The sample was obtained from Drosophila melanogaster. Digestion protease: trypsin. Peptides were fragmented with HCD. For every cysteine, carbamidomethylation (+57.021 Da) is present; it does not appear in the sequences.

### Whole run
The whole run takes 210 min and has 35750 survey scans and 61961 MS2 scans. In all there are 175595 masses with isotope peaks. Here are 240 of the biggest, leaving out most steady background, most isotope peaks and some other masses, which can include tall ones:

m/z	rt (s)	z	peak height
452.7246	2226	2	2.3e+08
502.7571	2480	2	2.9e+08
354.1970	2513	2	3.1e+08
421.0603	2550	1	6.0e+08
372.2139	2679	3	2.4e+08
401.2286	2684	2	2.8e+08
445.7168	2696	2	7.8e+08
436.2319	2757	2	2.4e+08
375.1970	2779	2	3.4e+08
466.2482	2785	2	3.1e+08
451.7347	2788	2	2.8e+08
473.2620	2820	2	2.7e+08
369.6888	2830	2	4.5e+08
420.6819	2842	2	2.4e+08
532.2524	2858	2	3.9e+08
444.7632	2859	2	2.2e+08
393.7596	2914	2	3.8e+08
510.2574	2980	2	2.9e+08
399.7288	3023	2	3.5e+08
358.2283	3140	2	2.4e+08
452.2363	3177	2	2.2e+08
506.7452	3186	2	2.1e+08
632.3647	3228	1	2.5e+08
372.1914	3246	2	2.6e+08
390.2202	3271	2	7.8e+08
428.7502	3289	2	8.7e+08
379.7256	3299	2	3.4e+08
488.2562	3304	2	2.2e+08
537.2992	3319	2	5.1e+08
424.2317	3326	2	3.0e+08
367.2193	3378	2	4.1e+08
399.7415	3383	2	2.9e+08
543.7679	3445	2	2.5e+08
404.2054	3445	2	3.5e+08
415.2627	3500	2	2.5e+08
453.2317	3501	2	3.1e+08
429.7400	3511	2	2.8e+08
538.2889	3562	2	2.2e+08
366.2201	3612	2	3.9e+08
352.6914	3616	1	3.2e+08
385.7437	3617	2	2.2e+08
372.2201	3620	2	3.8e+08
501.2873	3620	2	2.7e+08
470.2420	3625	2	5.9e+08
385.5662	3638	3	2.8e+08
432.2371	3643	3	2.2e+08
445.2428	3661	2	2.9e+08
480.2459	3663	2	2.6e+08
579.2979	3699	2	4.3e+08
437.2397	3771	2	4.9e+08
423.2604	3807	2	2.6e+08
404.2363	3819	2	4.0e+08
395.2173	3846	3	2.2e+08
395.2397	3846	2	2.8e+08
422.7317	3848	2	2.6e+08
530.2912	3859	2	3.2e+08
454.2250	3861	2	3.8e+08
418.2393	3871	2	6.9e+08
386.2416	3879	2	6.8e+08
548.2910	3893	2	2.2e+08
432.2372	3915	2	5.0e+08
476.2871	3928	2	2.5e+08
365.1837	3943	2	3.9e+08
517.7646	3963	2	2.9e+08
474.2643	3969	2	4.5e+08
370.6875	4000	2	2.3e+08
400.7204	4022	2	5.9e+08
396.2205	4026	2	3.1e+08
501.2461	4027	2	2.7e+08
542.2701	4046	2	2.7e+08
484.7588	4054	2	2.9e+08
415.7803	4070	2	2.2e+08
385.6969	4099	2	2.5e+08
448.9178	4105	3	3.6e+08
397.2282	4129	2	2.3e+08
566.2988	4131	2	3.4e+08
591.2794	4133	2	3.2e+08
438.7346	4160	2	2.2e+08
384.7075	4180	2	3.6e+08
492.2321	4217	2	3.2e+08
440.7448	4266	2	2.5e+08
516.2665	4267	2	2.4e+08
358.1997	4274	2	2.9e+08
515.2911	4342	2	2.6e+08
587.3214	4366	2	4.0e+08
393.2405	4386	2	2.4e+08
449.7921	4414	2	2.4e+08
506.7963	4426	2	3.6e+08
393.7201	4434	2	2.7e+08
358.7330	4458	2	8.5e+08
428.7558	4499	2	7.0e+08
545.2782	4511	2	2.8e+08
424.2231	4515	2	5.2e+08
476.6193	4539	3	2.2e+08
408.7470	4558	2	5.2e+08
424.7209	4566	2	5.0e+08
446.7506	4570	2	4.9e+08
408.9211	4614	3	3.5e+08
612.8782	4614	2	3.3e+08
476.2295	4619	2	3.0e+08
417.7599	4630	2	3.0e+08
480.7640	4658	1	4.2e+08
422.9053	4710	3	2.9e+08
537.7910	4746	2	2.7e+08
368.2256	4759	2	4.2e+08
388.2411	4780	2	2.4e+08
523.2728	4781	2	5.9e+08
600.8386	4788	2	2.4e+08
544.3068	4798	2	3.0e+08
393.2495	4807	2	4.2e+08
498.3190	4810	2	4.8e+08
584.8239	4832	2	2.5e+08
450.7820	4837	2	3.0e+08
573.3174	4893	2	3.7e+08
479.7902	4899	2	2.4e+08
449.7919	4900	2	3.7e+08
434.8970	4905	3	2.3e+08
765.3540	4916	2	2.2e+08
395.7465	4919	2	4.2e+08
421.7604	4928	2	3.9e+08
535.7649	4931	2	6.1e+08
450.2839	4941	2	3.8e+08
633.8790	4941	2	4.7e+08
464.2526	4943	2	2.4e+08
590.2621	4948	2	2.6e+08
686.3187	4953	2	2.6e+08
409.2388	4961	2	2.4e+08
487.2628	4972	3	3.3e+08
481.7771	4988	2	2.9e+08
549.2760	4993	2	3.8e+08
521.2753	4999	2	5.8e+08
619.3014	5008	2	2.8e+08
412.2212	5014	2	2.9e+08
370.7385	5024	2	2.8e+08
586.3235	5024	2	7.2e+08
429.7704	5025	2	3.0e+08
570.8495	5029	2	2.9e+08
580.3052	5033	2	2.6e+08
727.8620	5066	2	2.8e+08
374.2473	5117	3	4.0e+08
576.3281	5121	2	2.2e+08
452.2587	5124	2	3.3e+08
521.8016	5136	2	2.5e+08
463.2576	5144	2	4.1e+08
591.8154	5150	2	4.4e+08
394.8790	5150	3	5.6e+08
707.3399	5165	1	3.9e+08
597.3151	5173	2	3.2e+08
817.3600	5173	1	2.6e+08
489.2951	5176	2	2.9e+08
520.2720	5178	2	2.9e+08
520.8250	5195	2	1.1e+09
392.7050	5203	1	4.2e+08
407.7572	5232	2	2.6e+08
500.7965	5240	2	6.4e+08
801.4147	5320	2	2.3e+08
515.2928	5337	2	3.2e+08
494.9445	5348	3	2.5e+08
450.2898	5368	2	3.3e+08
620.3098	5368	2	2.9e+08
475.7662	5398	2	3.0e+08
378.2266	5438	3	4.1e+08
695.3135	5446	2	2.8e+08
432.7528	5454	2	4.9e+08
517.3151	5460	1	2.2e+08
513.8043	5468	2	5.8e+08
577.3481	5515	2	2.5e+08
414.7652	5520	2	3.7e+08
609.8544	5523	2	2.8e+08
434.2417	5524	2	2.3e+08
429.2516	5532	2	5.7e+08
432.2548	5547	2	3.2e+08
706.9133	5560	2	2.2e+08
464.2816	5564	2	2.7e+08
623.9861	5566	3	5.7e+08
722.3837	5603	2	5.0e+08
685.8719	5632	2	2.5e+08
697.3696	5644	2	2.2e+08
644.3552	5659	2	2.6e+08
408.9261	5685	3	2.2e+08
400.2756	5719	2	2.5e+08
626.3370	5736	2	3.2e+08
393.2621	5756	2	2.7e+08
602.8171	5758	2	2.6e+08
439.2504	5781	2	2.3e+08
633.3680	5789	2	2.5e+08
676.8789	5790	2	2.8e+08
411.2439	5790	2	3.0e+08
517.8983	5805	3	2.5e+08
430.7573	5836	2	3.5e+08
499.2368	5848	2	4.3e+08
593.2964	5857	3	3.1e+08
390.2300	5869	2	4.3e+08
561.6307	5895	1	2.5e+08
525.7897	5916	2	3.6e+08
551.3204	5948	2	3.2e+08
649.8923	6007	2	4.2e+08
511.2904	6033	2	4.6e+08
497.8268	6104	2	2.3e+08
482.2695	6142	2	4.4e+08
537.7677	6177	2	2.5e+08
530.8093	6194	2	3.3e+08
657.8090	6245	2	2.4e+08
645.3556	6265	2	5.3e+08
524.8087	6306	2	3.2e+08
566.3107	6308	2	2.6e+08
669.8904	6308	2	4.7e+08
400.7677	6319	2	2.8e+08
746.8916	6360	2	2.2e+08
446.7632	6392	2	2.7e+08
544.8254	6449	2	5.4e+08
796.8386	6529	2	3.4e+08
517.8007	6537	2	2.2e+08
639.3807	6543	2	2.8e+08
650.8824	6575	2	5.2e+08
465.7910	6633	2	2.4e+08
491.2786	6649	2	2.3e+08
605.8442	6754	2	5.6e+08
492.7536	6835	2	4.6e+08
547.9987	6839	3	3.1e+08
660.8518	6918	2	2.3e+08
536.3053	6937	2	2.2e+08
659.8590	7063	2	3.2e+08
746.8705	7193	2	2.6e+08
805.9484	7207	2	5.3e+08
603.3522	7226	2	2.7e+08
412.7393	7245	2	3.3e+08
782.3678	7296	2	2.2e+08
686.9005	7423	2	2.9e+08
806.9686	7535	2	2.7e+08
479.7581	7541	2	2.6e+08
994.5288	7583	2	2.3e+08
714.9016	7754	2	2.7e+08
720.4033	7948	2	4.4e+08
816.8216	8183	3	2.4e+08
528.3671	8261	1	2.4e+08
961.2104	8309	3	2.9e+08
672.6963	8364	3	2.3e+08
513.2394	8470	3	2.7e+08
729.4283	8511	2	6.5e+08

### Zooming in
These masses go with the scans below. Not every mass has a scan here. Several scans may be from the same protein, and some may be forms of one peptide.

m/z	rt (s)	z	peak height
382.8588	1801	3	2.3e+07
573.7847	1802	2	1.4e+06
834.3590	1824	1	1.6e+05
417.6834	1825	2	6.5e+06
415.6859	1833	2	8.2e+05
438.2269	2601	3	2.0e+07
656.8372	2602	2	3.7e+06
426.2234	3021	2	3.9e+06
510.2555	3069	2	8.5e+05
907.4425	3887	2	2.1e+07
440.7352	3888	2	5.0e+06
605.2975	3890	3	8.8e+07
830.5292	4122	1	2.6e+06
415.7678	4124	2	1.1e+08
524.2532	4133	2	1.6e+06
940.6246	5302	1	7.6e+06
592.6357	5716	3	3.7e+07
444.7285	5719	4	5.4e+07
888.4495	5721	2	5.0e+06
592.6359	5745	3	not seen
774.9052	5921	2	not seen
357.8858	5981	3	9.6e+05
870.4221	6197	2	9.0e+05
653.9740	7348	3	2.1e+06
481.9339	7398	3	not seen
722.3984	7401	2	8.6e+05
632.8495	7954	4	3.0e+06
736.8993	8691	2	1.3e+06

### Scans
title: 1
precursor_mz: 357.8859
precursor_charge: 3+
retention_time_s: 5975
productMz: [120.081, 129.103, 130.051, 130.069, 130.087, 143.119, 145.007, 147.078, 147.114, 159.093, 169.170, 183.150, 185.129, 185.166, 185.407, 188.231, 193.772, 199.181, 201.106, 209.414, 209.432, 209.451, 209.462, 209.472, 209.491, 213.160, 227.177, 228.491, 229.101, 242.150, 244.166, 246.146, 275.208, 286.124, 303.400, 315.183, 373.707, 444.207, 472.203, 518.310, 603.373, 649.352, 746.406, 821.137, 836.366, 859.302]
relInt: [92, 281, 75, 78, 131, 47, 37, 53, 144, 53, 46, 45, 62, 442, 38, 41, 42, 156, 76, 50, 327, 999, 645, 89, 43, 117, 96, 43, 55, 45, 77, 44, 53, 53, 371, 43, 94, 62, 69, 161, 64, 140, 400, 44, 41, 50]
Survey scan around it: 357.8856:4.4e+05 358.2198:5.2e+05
Fragment annotation:
mz,ion
147.114,y1 +K
275.208,y2 +K
518.310,y4 +GW
649.352,y5 +M
746.406,y6 +P
373.707,y6^2
213.160,b2 +LV
129.103,y1-18
130.087,y1-17
185.166,a2
286.124,internal PMG
472.203,internal PMGW
159.093,W immonium
Possible sequences: {"LVLPMGWKK": "99%"}

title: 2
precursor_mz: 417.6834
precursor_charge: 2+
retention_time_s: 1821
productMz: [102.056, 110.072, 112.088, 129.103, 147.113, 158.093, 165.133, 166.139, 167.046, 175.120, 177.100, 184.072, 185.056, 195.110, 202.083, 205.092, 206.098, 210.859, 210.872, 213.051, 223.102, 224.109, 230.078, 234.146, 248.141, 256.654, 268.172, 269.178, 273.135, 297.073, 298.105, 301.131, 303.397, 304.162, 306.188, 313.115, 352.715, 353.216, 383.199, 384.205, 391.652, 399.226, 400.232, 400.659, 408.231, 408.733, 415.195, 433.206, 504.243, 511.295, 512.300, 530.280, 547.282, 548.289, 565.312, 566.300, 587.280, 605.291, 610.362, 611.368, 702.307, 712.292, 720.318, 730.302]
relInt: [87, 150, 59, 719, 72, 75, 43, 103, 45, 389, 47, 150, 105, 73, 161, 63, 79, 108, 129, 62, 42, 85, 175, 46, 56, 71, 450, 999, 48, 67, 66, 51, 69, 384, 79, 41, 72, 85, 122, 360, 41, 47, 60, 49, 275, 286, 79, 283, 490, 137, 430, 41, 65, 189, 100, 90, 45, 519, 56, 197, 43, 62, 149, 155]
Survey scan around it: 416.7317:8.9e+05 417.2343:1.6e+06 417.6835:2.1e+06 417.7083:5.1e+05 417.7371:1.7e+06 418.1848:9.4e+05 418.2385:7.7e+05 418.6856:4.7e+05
Fragment annotation:
mz,ion
175.120,y1 +R
304.162,y2 +E
433.206,y3 +E
504.243,y4 +A
605.291,y5 +T
720.318,y6 +D
230.078,b2 +ND
158.093,y1-17
415.195,y3-18
587.280,y5-18
702.307,y6-18
213.051,b2-17
313.115,b3-18
202.083,a2
102.056,E immonium
112.088,R-17 immonium
Possible sequences: {"NDTAEER": "99%"}

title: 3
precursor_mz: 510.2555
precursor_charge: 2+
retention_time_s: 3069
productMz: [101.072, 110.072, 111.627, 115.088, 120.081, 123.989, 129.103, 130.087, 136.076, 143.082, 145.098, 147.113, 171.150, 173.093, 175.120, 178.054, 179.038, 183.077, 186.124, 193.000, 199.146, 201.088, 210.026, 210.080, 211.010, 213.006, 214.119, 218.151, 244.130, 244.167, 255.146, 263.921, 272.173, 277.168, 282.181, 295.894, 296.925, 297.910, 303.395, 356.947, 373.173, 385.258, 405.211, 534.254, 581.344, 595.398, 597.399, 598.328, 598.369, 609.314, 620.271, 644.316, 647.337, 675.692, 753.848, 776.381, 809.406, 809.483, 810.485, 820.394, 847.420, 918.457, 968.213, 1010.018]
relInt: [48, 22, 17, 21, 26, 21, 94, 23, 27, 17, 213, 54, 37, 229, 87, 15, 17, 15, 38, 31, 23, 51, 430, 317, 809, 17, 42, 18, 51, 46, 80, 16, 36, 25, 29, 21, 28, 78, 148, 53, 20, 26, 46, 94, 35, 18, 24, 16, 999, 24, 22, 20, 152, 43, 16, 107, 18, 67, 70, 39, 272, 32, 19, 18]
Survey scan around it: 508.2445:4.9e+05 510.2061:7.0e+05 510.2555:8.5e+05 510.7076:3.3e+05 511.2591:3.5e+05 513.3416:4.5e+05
Fragment annotation:
mz,ion
175.120,y1 +R
405.211,y3 +TE
534.254,y4 +E
647.337,y5 +I
776.381,y6 +E
847.420,y7 +A
918.457,y8 +A
173.093,b2 +TA
244.130,b3 +A
373.173,b4 +E
145.098,a2
Possible sequences: {"TAAEIETER": "99%"}

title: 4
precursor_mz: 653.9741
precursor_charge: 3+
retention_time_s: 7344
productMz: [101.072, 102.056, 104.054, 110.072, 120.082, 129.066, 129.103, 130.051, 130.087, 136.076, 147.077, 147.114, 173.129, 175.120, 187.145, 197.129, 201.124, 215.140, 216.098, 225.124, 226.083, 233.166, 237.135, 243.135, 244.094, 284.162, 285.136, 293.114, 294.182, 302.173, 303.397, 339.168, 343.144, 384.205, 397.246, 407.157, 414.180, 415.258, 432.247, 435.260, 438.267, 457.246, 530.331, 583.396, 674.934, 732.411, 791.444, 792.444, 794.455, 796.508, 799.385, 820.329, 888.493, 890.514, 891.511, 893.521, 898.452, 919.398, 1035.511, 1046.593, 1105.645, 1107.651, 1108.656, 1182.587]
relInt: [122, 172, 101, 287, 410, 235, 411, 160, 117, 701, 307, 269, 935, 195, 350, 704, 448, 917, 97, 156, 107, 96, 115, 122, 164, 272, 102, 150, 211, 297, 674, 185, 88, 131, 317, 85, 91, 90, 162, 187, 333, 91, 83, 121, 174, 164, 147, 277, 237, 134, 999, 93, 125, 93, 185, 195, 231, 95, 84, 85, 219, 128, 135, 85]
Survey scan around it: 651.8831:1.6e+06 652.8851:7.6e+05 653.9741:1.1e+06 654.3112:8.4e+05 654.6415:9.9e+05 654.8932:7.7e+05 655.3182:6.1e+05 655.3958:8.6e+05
Fragment annotation:
mz,ion
147.114,y1 +K
294.182,y2 +F
457.246,y3 +Y
799.385,y6 +PNM
898.452,y7 +V
1035.511,y8 +H
1182.587,y9 +F
243.135,b2 +EI
129.103,y1-18
130.087,y1-17
225.124,b2-18
339.168,b3-18
102.056,a1
215.140,a2
343.144,internal PNM
384.205,internal FHV
407.157,internal NEY
414.180,internal EFH
104.054,M immonium
110.072,H immonium
120.082,F immonium
136.076,Y immonium
Possible sequences: {"EINEYEFHVPNMYFK": "99%"}

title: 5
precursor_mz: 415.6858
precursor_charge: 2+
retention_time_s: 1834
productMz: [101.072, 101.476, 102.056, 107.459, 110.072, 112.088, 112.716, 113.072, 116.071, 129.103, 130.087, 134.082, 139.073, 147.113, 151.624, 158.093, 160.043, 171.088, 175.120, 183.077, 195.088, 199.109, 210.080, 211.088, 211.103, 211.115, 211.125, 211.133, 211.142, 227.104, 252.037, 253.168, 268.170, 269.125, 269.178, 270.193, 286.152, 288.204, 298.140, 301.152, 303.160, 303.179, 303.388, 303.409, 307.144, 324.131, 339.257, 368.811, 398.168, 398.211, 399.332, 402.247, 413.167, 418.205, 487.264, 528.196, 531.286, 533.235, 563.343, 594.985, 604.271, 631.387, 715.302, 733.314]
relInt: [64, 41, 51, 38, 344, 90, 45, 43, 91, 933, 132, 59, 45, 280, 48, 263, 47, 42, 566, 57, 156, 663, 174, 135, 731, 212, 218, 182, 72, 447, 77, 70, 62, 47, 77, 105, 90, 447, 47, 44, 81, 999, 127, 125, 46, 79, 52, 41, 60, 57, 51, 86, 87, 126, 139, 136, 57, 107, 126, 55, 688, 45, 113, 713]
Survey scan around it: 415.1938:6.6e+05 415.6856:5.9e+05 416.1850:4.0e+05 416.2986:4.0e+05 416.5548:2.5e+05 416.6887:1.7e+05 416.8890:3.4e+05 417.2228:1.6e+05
Fragment annotation:
mz,ion
175.120,y1 +R
303.179,y2 +Q
418.205,y3 +D
533.235,y4 +D
604.271,y5 +A
733.314,y6 +E
227.104,b2 +PE
298.140,b3 +A
413.167,b4 +D
528.196,b5 +D
158.093,y1-17
286.152,y2-17
715.302,y6-18
199.109,a2
101.072,Q immonium
102.056,E immonium
112.088,R-17 immonium
Possible sequences: {"PEADDQR": "99%"}

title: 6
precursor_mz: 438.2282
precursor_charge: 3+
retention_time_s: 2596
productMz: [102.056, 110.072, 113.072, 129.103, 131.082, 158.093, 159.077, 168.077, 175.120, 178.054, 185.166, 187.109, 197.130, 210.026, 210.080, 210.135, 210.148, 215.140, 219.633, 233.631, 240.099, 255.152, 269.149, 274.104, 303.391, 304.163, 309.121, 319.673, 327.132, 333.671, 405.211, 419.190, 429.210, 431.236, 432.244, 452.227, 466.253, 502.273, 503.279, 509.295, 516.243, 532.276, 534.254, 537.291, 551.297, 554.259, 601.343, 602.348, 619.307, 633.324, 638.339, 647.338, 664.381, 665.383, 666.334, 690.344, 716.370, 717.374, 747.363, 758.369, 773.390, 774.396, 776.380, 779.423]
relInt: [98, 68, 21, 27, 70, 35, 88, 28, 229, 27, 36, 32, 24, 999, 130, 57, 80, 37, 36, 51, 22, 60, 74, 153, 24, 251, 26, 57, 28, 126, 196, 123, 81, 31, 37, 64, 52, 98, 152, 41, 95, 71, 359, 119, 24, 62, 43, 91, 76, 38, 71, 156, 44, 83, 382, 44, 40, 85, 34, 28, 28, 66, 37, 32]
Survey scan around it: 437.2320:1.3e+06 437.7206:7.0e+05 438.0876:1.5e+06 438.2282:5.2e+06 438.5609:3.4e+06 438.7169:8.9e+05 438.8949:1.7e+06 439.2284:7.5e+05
Compared with scan 3, this peptide measures about 293.17 Da heavier. The peaks in common include that scan's y1, y3, y4, y5 and y6. Shifted by that mass: that scan's b2 to 466.253 (b4 here), b3 to 537.291 (b5 here), b4 to 666.334 (b6 here).
Fragment annotation:
mz,ion
175.120,y1 +R
304.163,y2 +E
405.211,y3 +T
534.254,y4 +E
647.338,y5 +I
776.380,y6 +E
466.253,b4
233.631,b4^2
537.291,b5 +A
269.149,b5^2
666.334,b6 +E
333.671,b6^2
779.423,b7 +I
158.093,y1-17
516.243,y4-18
758.369,y6-18
509.295,a5
638.339,a6
102.056,E immonium
110.072,H immonium
Possible sequences: {"HRTAAEIETER": "99%"}

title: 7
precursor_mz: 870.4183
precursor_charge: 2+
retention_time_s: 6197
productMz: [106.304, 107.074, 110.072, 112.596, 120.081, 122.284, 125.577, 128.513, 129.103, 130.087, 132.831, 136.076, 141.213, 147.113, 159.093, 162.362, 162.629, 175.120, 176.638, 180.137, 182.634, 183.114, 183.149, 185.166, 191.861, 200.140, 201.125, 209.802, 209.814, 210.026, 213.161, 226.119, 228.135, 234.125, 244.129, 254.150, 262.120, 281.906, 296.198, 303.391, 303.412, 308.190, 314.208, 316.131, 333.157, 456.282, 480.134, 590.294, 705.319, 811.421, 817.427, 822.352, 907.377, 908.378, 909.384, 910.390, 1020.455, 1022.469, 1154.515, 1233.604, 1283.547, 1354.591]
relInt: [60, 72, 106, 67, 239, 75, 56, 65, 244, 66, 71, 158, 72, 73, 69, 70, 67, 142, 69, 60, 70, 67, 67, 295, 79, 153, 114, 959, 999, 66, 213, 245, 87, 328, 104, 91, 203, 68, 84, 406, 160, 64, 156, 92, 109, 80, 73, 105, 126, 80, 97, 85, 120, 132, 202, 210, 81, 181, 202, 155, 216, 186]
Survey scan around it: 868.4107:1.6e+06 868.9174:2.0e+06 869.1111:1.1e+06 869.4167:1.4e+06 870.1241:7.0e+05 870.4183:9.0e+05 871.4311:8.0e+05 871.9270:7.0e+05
Fragment annotation: no ion series assigned
Possible sequences: none found

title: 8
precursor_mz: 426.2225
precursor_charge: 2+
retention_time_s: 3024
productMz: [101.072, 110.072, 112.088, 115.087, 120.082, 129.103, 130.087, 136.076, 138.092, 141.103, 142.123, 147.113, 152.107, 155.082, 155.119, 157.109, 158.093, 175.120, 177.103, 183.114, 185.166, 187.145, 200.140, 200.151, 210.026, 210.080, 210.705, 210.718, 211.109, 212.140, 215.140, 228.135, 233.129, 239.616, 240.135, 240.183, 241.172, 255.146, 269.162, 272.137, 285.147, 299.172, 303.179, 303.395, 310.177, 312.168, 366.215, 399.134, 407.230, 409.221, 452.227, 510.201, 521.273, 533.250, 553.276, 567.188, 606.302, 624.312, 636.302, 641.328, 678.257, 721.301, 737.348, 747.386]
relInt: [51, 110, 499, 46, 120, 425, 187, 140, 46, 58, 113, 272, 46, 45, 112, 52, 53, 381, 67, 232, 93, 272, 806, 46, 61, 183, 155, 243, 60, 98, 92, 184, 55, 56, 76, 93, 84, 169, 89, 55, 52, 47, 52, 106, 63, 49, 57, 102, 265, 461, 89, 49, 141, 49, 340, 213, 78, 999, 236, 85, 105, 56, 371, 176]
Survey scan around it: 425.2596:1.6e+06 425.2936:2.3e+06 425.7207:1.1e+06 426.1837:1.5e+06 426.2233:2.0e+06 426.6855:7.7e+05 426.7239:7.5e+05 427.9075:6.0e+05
Fragment annotation:
mz,ion
175.120,y1 +R
452.227,y3 +YN
553.276,y4 +T
624.312,y5 +A
228.135,b2 +NL
299.172,b3 +A
157.109,y1-18
158.093,y1-17
272.137,y2-17
606.302,y5-18
211.109,b2-17
200.140,a2
112.088,R-17 immonium
136.076,Y immonium
Possible sequences: {"NLATYNR": "65%", "LTDNPYK with an M+1 precursor": "15%"}
The evidence is split between these peptides.

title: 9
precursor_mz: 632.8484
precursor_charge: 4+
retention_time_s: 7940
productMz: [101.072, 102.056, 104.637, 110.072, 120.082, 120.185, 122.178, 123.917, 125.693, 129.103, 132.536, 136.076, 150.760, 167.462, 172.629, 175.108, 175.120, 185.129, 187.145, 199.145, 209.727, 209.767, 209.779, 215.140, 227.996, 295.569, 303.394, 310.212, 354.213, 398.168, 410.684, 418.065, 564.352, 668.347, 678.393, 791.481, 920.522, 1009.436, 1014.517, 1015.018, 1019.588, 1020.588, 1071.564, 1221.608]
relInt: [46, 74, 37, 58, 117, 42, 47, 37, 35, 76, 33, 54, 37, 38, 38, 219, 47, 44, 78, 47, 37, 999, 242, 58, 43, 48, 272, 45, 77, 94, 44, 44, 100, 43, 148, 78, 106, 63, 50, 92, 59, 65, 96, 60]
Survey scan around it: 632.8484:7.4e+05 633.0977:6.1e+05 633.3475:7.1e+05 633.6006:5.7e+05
Fragment annotation:
mz,ion
175.108,y2 +VG
354.213,b4
564.352,b6 +PL
678.393,b7 +N
791.481,b8 +L
920.522,b9 +E
1019.588,b10 +V
1014.517,b19^2
398.168,internal PNEG
102.056,E immonium
110.072,H immonium
120.082,F immonium
1015.018,b19^2 13C
1020.588,b10 13C
Possible sequences: {"KGPAPLNLEVPTHEFPNEGLLVVG with an M+1 precursor": "90%"}

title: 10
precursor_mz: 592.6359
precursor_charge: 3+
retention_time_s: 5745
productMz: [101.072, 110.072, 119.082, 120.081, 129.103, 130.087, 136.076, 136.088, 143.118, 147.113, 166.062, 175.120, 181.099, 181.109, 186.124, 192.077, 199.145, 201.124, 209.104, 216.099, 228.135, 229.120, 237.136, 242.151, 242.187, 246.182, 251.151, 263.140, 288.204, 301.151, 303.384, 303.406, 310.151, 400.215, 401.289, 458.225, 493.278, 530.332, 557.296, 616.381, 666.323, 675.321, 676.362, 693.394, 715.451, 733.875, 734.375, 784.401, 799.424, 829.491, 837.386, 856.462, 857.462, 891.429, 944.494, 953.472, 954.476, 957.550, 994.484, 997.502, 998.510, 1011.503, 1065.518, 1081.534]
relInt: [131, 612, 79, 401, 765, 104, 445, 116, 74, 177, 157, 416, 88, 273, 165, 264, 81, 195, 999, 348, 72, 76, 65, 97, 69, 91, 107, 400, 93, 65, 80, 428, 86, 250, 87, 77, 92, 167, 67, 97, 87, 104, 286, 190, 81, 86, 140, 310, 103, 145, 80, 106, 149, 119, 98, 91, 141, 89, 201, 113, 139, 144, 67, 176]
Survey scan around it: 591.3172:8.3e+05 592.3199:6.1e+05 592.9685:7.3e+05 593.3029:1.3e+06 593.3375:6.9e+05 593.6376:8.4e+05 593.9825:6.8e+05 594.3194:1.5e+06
Fragment annotation:
mz,ion
175.120,y1 +R
799.424,y6
400.215,y6^2
1011.503,y8 +PD
676.362,y11^2 +LQV
733.875,y12^2 +D
784.401,y13^2 +T
209.104,b2 +AH
310.151,b3 +T
666.323,b6 +DLQ
994.484,y8-17
181.109,a2
201.124,internal DL-28
228.135,internal QV
229.120,internal DL
242.151,internal LQ
458.225,internal TDLQ
101.072,Q immonium
110.072,H immonium
120.081,F immonium
136.076,Y immonium
734.375,y12^2 13C
Possible sequences: {"AHTDLQVPDFSAYRR": "99%"}

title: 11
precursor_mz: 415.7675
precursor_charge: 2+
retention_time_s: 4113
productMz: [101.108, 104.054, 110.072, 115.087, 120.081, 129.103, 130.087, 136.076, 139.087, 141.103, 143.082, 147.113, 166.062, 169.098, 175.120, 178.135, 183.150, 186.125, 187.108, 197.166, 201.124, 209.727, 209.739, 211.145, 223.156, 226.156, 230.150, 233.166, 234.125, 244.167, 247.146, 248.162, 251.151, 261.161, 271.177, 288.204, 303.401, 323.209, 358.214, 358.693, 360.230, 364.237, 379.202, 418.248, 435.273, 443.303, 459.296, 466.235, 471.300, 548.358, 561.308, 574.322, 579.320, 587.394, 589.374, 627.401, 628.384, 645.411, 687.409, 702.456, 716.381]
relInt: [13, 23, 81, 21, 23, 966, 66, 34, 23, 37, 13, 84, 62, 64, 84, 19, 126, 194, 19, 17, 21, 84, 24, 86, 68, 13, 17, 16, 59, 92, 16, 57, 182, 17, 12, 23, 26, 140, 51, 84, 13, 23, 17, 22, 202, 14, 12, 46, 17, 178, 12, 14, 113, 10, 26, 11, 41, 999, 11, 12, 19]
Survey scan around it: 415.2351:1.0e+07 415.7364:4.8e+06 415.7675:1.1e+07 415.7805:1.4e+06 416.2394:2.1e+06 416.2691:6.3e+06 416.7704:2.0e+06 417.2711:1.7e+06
Fragment annotation:
mz,ion
175.120,y1 +R
288.204,y2 +I
435.273,y3 +F
548.358,y4 +L
645.411,y5 +P
323.209,y5^2
186.125,b2 +GK
271.177,y2-17
418.248,y3-17
628.384,y5-17
169.098,b2-17
183.150,internal PL-28
211.145,internal PL
226.156,internal KP
233.166,internal LF-28
261.161,internal LF
358.214,internal PLF
471.300,internal PLFI
101.108,K immonium
120.081,F immonium
Possible sequences: {"GKPLFIR": "99%"}

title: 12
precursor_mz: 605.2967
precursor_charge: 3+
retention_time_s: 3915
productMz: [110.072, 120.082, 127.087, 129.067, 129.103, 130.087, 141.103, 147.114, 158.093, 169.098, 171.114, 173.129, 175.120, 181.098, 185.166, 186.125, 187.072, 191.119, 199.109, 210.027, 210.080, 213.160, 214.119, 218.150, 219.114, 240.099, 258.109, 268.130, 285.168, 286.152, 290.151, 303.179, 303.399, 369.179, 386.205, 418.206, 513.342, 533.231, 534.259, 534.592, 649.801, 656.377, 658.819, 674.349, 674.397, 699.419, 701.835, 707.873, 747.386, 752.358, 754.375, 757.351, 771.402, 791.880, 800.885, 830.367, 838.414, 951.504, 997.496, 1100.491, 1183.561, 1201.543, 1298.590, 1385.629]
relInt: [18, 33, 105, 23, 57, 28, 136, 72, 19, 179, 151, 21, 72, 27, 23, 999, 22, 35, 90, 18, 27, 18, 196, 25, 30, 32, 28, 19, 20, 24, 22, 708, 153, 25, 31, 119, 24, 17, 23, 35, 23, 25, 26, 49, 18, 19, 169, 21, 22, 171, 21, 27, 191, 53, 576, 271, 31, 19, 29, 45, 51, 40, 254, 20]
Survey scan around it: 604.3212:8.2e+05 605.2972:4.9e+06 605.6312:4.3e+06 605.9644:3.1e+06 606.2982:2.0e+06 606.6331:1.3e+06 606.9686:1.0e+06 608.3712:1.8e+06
Compared with scan 5, the neutral mass is about 983.51 Da heavier. Shared peaks include that scan's y1, y2, y3 and y4.
Fragment annotation:
mz,ion
175.120,y1 +R
303.179,y2 +Q
418.206,y3 +D
533.231,y4 +D
830.367,y7 +PEA
701.835,y12^2
752.358,y13^2 +T
800.885,y14^2 +P
534.259,y14^3
214.119,b2 +NV
158.093,y1-17
285.168,y2-18
286.152,y2-17
649.801,y11-17^2
1385.629,y12-17
791.880,y14-18^2
186.125,a2
171.114,internal PT-28
181.098,internal PT-18
187.072,internal AD
199.109,internal PT
656.377,internal PTSTLR
534.592,y14^3 13C
Possible sequences: {"NVPTSTLRDPEADDQR": "99%"}

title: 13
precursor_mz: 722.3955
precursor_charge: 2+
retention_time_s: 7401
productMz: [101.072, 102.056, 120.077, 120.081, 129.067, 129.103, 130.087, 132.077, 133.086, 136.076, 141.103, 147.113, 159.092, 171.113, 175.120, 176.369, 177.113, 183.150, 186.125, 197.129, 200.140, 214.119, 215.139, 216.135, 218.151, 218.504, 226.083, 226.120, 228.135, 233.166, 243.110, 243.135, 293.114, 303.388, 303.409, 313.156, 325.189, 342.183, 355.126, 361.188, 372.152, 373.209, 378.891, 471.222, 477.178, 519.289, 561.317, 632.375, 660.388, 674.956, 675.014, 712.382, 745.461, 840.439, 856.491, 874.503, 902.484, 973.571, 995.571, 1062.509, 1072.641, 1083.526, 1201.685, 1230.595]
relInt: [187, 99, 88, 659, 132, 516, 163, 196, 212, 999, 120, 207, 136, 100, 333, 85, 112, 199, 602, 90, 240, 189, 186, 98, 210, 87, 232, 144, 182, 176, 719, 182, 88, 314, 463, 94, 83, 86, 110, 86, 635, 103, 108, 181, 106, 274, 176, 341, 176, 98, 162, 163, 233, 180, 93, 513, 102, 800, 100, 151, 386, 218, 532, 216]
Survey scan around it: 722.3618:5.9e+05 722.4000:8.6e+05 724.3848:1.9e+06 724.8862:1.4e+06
Fragment annotation:
mz,ion
175.120,y1 +R
519.289,y5
632.375,y6 +I
745.461,y7 +L
874.503,y8 +E
973.571,y9 +V
1072.641,y10 +V
1201.685,y11 +E
243.110,b2 +NQ
372.152,b3 +E
471.222,b4 +V
856.491,y8-18
226.083,b2-17
355.126,b3-17
101.072,Q immonium
102.056,E immonium
Possible sequences: {"NQEVVELISSAVR": "99%"}
Probably mixed in: NVFNEQFGSVFR (2+), giving b2 214.119, b3 361.188, y6 712.382, y7 840.439, y9 1083.526, y10 1230.595

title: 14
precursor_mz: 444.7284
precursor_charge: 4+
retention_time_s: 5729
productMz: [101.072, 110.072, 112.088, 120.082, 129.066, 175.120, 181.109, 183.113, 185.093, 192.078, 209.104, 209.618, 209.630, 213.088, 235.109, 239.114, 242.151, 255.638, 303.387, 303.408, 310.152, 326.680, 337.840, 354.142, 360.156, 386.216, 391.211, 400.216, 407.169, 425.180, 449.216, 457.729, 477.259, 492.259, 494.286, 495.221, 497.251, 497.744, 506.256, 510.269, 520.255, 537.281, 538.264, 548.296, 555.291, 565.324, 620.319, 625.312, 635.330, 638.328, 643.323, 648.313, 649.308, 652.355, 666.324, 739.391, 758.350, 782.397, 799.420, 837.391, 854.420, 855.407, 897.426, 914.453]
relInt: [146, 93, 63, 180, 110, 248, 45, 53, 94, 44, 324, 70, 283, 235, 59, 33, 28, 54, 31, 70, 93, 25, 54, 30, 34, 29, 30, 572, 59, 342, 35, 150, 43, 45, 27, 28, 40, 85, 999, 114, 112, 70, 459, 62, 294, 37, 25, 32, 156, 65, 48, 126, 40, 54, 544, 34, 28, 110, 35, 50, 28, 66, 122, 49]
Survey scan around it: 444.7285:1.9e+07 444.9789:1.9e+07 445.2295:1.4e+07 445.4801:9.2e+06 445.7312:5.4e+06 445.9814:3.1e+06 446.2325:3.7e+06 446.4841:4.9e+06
Same neutral mass as scan 10, in a different charge state and at about the same time. The peaks in common include scan 10's b2, b3, b6, y1, y6 and y6^2.
Fragment annotation:
mz,ion
175.120,y1 +R
494.286,y3 +YR
565.324,y4 +A
652.355,y5 +S
326.680,y5^2
799.420,y6 +F
400.216,y6^2
914.453,y7 +D
457.729,y7^2
506.256,y8^2 +P
337.840,y8^3
209.104,b2 +AH
310.152,b3 +T
425.180,b4 +D
538.264,b5 +L
666.324,b6 +Q
477.259,y3-17
548.296,y4-17
635.330,y5-17
782.397,y6-17
391.211,y6-18^2
897.426,y7-17
449.216,y7-17^2
497.251,y8-18^2
497.744,y8-17^2
407.169,b4-18
520.255,b5-18
648.313,b6-18
181.109,a2
510.269,a5
638.328,a6
185.093,internal PD-28
213.088,internal PD
235.109,internal FS
239.114,internal HT
242.151,internal LQ
354.142,internal HTD
360.156,internal PDF
101.072,Q immonium
110.072,H immonium
112.088,R-17 immonium
120.082,F immonium
Possible sequences: {"AHTDLQVPDFSAYRR": "99%"}

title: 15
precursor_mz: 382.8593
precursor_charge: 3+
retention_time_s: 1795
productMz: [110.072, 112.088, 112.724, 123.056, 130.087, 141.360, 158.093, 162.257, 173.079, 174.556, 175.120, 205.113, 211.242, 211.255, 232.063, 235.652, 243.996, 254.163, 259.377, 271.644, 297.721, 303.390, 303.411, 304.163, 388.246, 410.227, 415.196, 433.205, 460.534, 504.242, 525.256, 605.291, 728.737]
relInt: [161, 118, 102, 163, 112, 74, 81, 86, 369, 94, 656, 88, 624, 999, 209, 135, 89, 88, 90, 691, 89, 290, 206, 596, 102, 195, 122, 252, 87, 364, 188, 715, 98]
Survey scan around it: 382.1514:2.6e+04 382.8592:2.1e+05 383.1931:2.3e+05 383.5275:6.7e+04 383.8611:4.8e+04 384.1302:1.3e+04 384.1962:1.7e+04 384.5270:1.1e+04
Relative to scan 2, this peptide measures about 312.20 Da heavier. Recurring here: scan 2's y1, y2, y3, y4 and y5.
Fragment annotation:
mz,ion
175.120,y1 +R
304.163,y2 +E
433.205,y3 +E
504.242,y4 +A
605.291,y5 +T
271.644,b4^2
158.093,y1-17
415.196,y3-18
410.227,b3-17
525.256,b4-17
112.088,R-17 immonium
Possible sequences: {"RRNDTAEER": "99%"}

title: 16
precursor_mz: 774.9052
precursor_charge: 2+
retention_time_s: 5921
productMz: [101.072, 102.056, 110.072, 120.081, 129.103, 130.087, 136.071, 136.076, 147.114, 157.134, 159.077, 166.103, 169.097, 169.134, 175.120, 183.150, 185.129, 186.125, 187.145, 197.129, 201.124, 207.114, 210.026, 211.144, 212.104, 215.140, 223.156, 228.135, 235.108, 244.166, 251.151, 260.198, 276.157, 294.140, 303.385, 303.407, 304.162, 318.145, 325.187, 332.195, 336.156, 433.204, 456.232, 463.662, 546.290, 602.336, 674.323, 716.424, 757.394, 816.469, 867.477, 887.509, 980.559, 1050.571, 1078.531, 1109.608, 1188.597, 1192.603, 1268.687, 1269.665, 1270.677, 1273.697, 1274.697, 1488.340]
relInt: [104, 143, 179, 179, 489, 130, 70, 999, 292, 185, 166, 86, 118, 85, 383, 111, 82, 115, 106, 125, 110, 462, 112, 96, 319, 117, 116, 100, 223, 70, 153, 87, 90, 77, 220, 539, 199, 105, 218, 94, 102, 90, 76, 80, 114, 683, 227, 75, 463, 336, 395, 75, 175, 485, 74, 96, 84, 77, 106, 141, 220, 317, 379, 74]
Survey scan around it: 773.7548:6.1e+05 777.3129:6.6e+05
Fragment annotation: no ion series assigned
Possible sequences: unassigned

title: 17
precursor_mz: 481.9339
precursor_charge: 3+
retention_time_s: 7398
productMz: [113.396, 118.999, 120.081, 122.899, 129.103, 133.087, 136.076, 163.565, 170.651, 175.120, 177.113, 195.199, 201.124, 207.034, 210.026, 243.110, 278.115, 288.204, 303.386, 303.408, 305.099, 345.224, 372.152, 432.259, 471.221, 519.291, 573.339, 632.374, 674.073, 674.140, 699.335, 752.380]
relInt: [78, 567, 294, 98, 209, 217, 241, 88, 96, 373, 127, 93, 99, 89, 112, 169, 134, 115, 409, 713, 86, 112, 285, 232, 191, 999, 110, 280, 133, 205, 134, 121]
The same neutral mass as scan 13, in a different charge state and at about the same time. The peaks in common include scan 13's b2, b3, b4, y1, y5 and y6.
Fragment annotation:
mz,ion
175.120,y1 +R
345.224,y3 +AV
432.259,y4 +S
519.291,y5 +S
632.374,y6 +I
243.110,b2 +NQ
372.152,b3 +E
471.221,b4 +V
699.335,b6 +VE
Possible sequences: {"NQEVVELISSAVR": "99%"}

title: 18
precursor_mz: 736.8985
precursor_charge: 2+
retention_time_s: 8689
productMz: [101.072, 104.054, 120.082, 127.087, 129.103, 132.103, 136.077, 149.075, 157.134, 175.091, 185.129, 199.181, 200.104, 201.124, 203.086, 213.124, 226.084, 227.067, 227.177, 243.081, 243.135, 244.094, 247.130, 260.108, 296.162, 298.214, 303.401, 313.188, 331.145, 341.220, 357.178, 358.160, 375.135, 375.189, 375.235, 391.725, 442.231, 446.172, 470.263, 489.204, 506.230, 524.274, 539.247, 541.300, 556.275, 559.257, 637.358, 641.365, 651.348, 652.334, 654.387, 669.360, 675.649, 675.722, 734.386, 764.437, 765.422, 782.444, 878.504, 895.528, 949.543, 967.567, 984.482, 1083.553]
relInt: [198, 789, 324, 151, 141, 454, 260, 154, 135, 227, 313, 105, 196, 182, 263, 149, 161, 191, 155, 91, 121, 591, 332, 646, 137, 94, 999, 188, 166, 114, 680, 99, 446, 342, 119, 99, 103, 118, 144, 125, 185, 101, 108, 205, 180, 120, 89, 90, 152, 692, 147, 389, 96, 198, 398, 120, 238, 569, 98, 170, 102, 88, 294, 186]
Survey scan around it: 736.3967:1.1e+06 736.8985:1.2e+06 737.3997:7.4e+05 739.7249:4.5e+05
Fragment annotation:
mz,ion
132.103,y1 +L
247.130,y2 +D
375.189,y3 +Q
506.230,y4 +M
200.104,b2 +QA
313.188,b3 +L
442.231,b4 +E
556.275,b5 +N
669.360,b6 +I
782.444,b7 +I
895.528,b8 +L
357.178,y3-18
358.160,y3-17
489.204,y4-17
559.257,y5-18
296.162,b3-17
539.247,b5-17
651.348,b6-18
652.334,b6-17
764.437,b7-18
765.422,b7-17
878.504,b8-17
949.543,b9-17
101.072,a1
641.365,a6
157.134,internal AL-28
175.091,internal AM-28
185.129,internal AL
199.181,internal II-28
203.086,internal AM
226.084,internal EN-18
227.177,internal II
243.135,internal LE
244.094,internal EN
260.108,internal MQ
298.214,internal ILA
331.145,internal AMQ
341.220,internal NII
375.135,internal MQD
446.172,internal AMQD
470.263,internal LENI
104.054,M immonium
Possible sequences: {"QALENIILAMQDL with an M+1 precursor": "99%"}

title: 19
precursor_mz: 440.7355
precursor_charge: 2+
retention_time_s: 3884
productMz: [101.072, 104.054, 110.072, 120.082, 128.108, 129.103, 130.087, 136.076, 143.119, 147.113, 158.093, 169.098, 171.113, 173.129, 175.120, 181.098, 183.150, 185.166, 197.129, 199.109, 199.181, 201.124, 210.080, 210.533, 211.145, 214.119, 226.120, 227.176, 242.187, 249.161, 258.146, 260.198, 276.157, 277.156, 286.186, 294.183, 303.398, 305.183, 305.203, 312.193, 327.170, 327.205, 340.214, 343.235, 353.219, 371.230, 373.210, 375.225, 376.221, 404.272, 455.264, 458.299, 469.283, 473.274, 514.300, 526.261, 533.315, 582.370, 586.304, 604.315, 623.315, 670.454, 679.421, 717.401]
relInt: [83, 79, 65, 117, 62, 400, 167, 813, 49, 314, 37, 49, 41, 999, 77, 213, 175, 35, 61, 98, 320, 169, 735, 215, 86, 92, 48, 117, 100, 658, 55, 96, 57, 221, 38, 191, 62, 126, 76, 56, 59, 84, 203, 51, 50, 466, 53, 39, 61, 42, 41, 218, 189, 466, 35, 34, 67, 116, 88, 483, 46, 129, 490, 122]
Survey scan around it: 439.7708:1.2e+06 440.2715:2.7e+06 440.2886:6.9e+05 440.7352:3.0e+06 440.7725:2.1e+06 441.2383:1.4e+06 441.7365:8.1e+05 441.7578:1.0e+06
Fragment annotation:
mz,ion
147.113,y1 +K
305.183,y3 +GT
376.221,y4 +A
473.274,y5 +P
604.315,y6 +M
717.401,y7 +L
277.156,b2 +YL
129.103,y1-18
130.087,y1-17
455.264,y5-18
586.304,y6-18
249.161,a2
226.120,internal PAG
327.170,internal PAGT
104.054,M immonium
136.076,Y immonium
Possible sequences: {"YLMPAGTK": "99%"}

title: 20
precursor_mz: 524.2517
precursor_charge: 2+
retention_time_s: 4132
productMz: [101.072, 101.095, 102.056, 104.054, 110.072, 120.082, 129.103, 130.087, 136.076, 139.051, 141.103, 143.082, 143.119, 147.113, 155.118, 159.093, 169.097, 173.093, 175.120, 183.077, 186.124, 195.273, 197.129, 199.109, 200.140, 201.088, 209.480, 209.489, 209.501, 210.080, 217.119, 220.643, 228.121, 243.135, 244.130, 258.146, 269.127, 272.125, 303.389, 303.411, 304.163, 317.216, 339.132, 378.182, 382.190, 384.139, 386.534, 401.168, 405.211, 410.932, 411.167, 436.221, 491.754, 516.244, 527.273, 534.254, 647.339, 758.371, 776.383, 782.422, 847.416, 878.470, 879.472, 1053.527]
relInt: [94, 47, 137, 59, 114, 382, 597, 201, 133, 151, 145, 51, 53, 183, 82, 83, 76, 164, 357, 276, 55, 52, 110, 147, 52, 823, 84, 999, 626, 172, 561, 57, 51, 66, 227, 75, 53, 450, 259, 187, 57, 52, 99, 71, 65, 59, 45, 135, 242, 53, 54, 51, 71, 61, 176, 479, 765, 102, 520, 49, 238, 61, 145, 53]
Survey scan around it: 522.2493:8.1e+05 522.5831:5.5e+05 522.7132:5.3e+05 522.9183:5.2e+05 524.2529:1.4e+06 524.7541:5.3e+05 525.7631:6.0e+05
Against scan 3, the neutral mass is about 27.99 Da heavier. Recurring here: that scan's y1, y3, y4, y5, y6 and y7. Moved by the same mass: scan 3's b2 to 201.088, b3 to 272.125, b4 to 401.168.
Fragment annotation:
mz,ion
175.120,y1 +R
304.163,y2 +E
405.211,y3 +T
534.254,y4 +E
647.339,y5 +I
776.383,y6 +E
847.416,y7 +A
201.088,b2 +[+27.9949]-TA
272.125,b3 +A
401.168,b4 +E
516.244,y4-18
758.371,y6-18
183.077,b2-18
102.056,a1
173.093,a2
244.130,a3
143.082,internal AA
243.135,internal EI
Possible sequences: {"[+27.9949]-TAAEIETER": "85%"}

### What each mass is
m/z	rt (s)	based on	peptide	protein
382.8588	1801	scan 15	RRNDTAEER	RFeSP
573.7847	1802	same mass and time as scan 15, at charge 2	RRNDTAEER	RFeSP
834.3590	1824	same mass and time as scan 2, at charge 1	NDTAEER	RFeSP
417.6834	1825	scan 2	NDTAEER	RFeSP
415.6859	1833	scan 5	PEADDQR	RFeSP
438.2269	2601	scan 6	HRTAAEIETER	RFeSP
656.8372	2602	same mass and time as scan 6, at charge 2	HRTAAEIETER	RFeSP
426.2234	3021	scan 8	NLATYNR (uncertain)	CG5532, if the peptide is right
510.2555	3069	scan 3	TAAEIETER	RFeSP
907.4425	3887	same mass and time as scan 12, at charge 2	NVPTSTLRDPEADDQR	RFeSP
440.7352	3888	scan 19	YLMPAGTK	CG5532
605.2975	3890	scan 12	NVPTSTLRDPEADDQR	RFeSP
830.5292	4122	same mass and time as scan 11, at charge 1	GKPLFIR	RFeSP
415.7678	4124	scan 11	GKPLFIR	RFeSP
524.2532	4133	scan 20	[+27.9949]-TAAEIETER	RFeSP
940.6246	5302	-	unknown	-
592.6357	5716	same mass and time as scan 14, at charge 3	AHTDLQVPDFSAYRR	RFeSP
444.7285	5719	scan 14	AHTDLQVPDFSAYRR	RFeSP
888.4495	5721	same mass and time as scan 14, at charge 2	AHTDLQVPDFSAYRR	RFeSP
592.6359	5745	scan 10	AHTDLQVPDFSAYRR	RFeSP
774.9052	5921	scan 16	unknown	-
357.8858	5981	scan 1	LVLPMGWKK	Lsp1alpha
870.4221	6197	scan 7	unknown	-
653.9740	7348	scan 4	EINEYEFHVPNMYFK	Lsp1alpha
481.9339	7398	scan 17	NQEVVELISSAVR	Pdss2
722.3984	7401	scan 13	NQEVVELISSAVR	Pdss2
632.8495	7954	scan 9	KGPAPLNLEVPTHEFPNEGLLVVG with an M+1 precursor	RFeSP
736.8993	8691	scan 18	QALENIILAMQDL with an M+1 precursor	Pdss2

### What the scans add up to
- Scans 1 and 4: 2 peptides of Larval serum protein 1 alpha chain (Lsp1alpha, P11995). These scans cover residues 703-711 and 762-776 of its 816 residues.
- Scans 2, 3, 5, 6, 9, 10, 11, 12, 14, 15 and 20: 9 peptides of Cytochrome b-c1 complex subunit Rieske, mitochondrial (RFeSP, Q9VQ29). These scans cover residues 36-50, 58-66, 127-160 and 207-230 of its 230 residues.
- Scans 13, 17 and 18: 2 peptides of Decaprenyl diphosphate synthase subunit 2, isoform A (Pdss2, Q9VP87). These scans cover residues 228-240 and 436-448 of its 448 residues.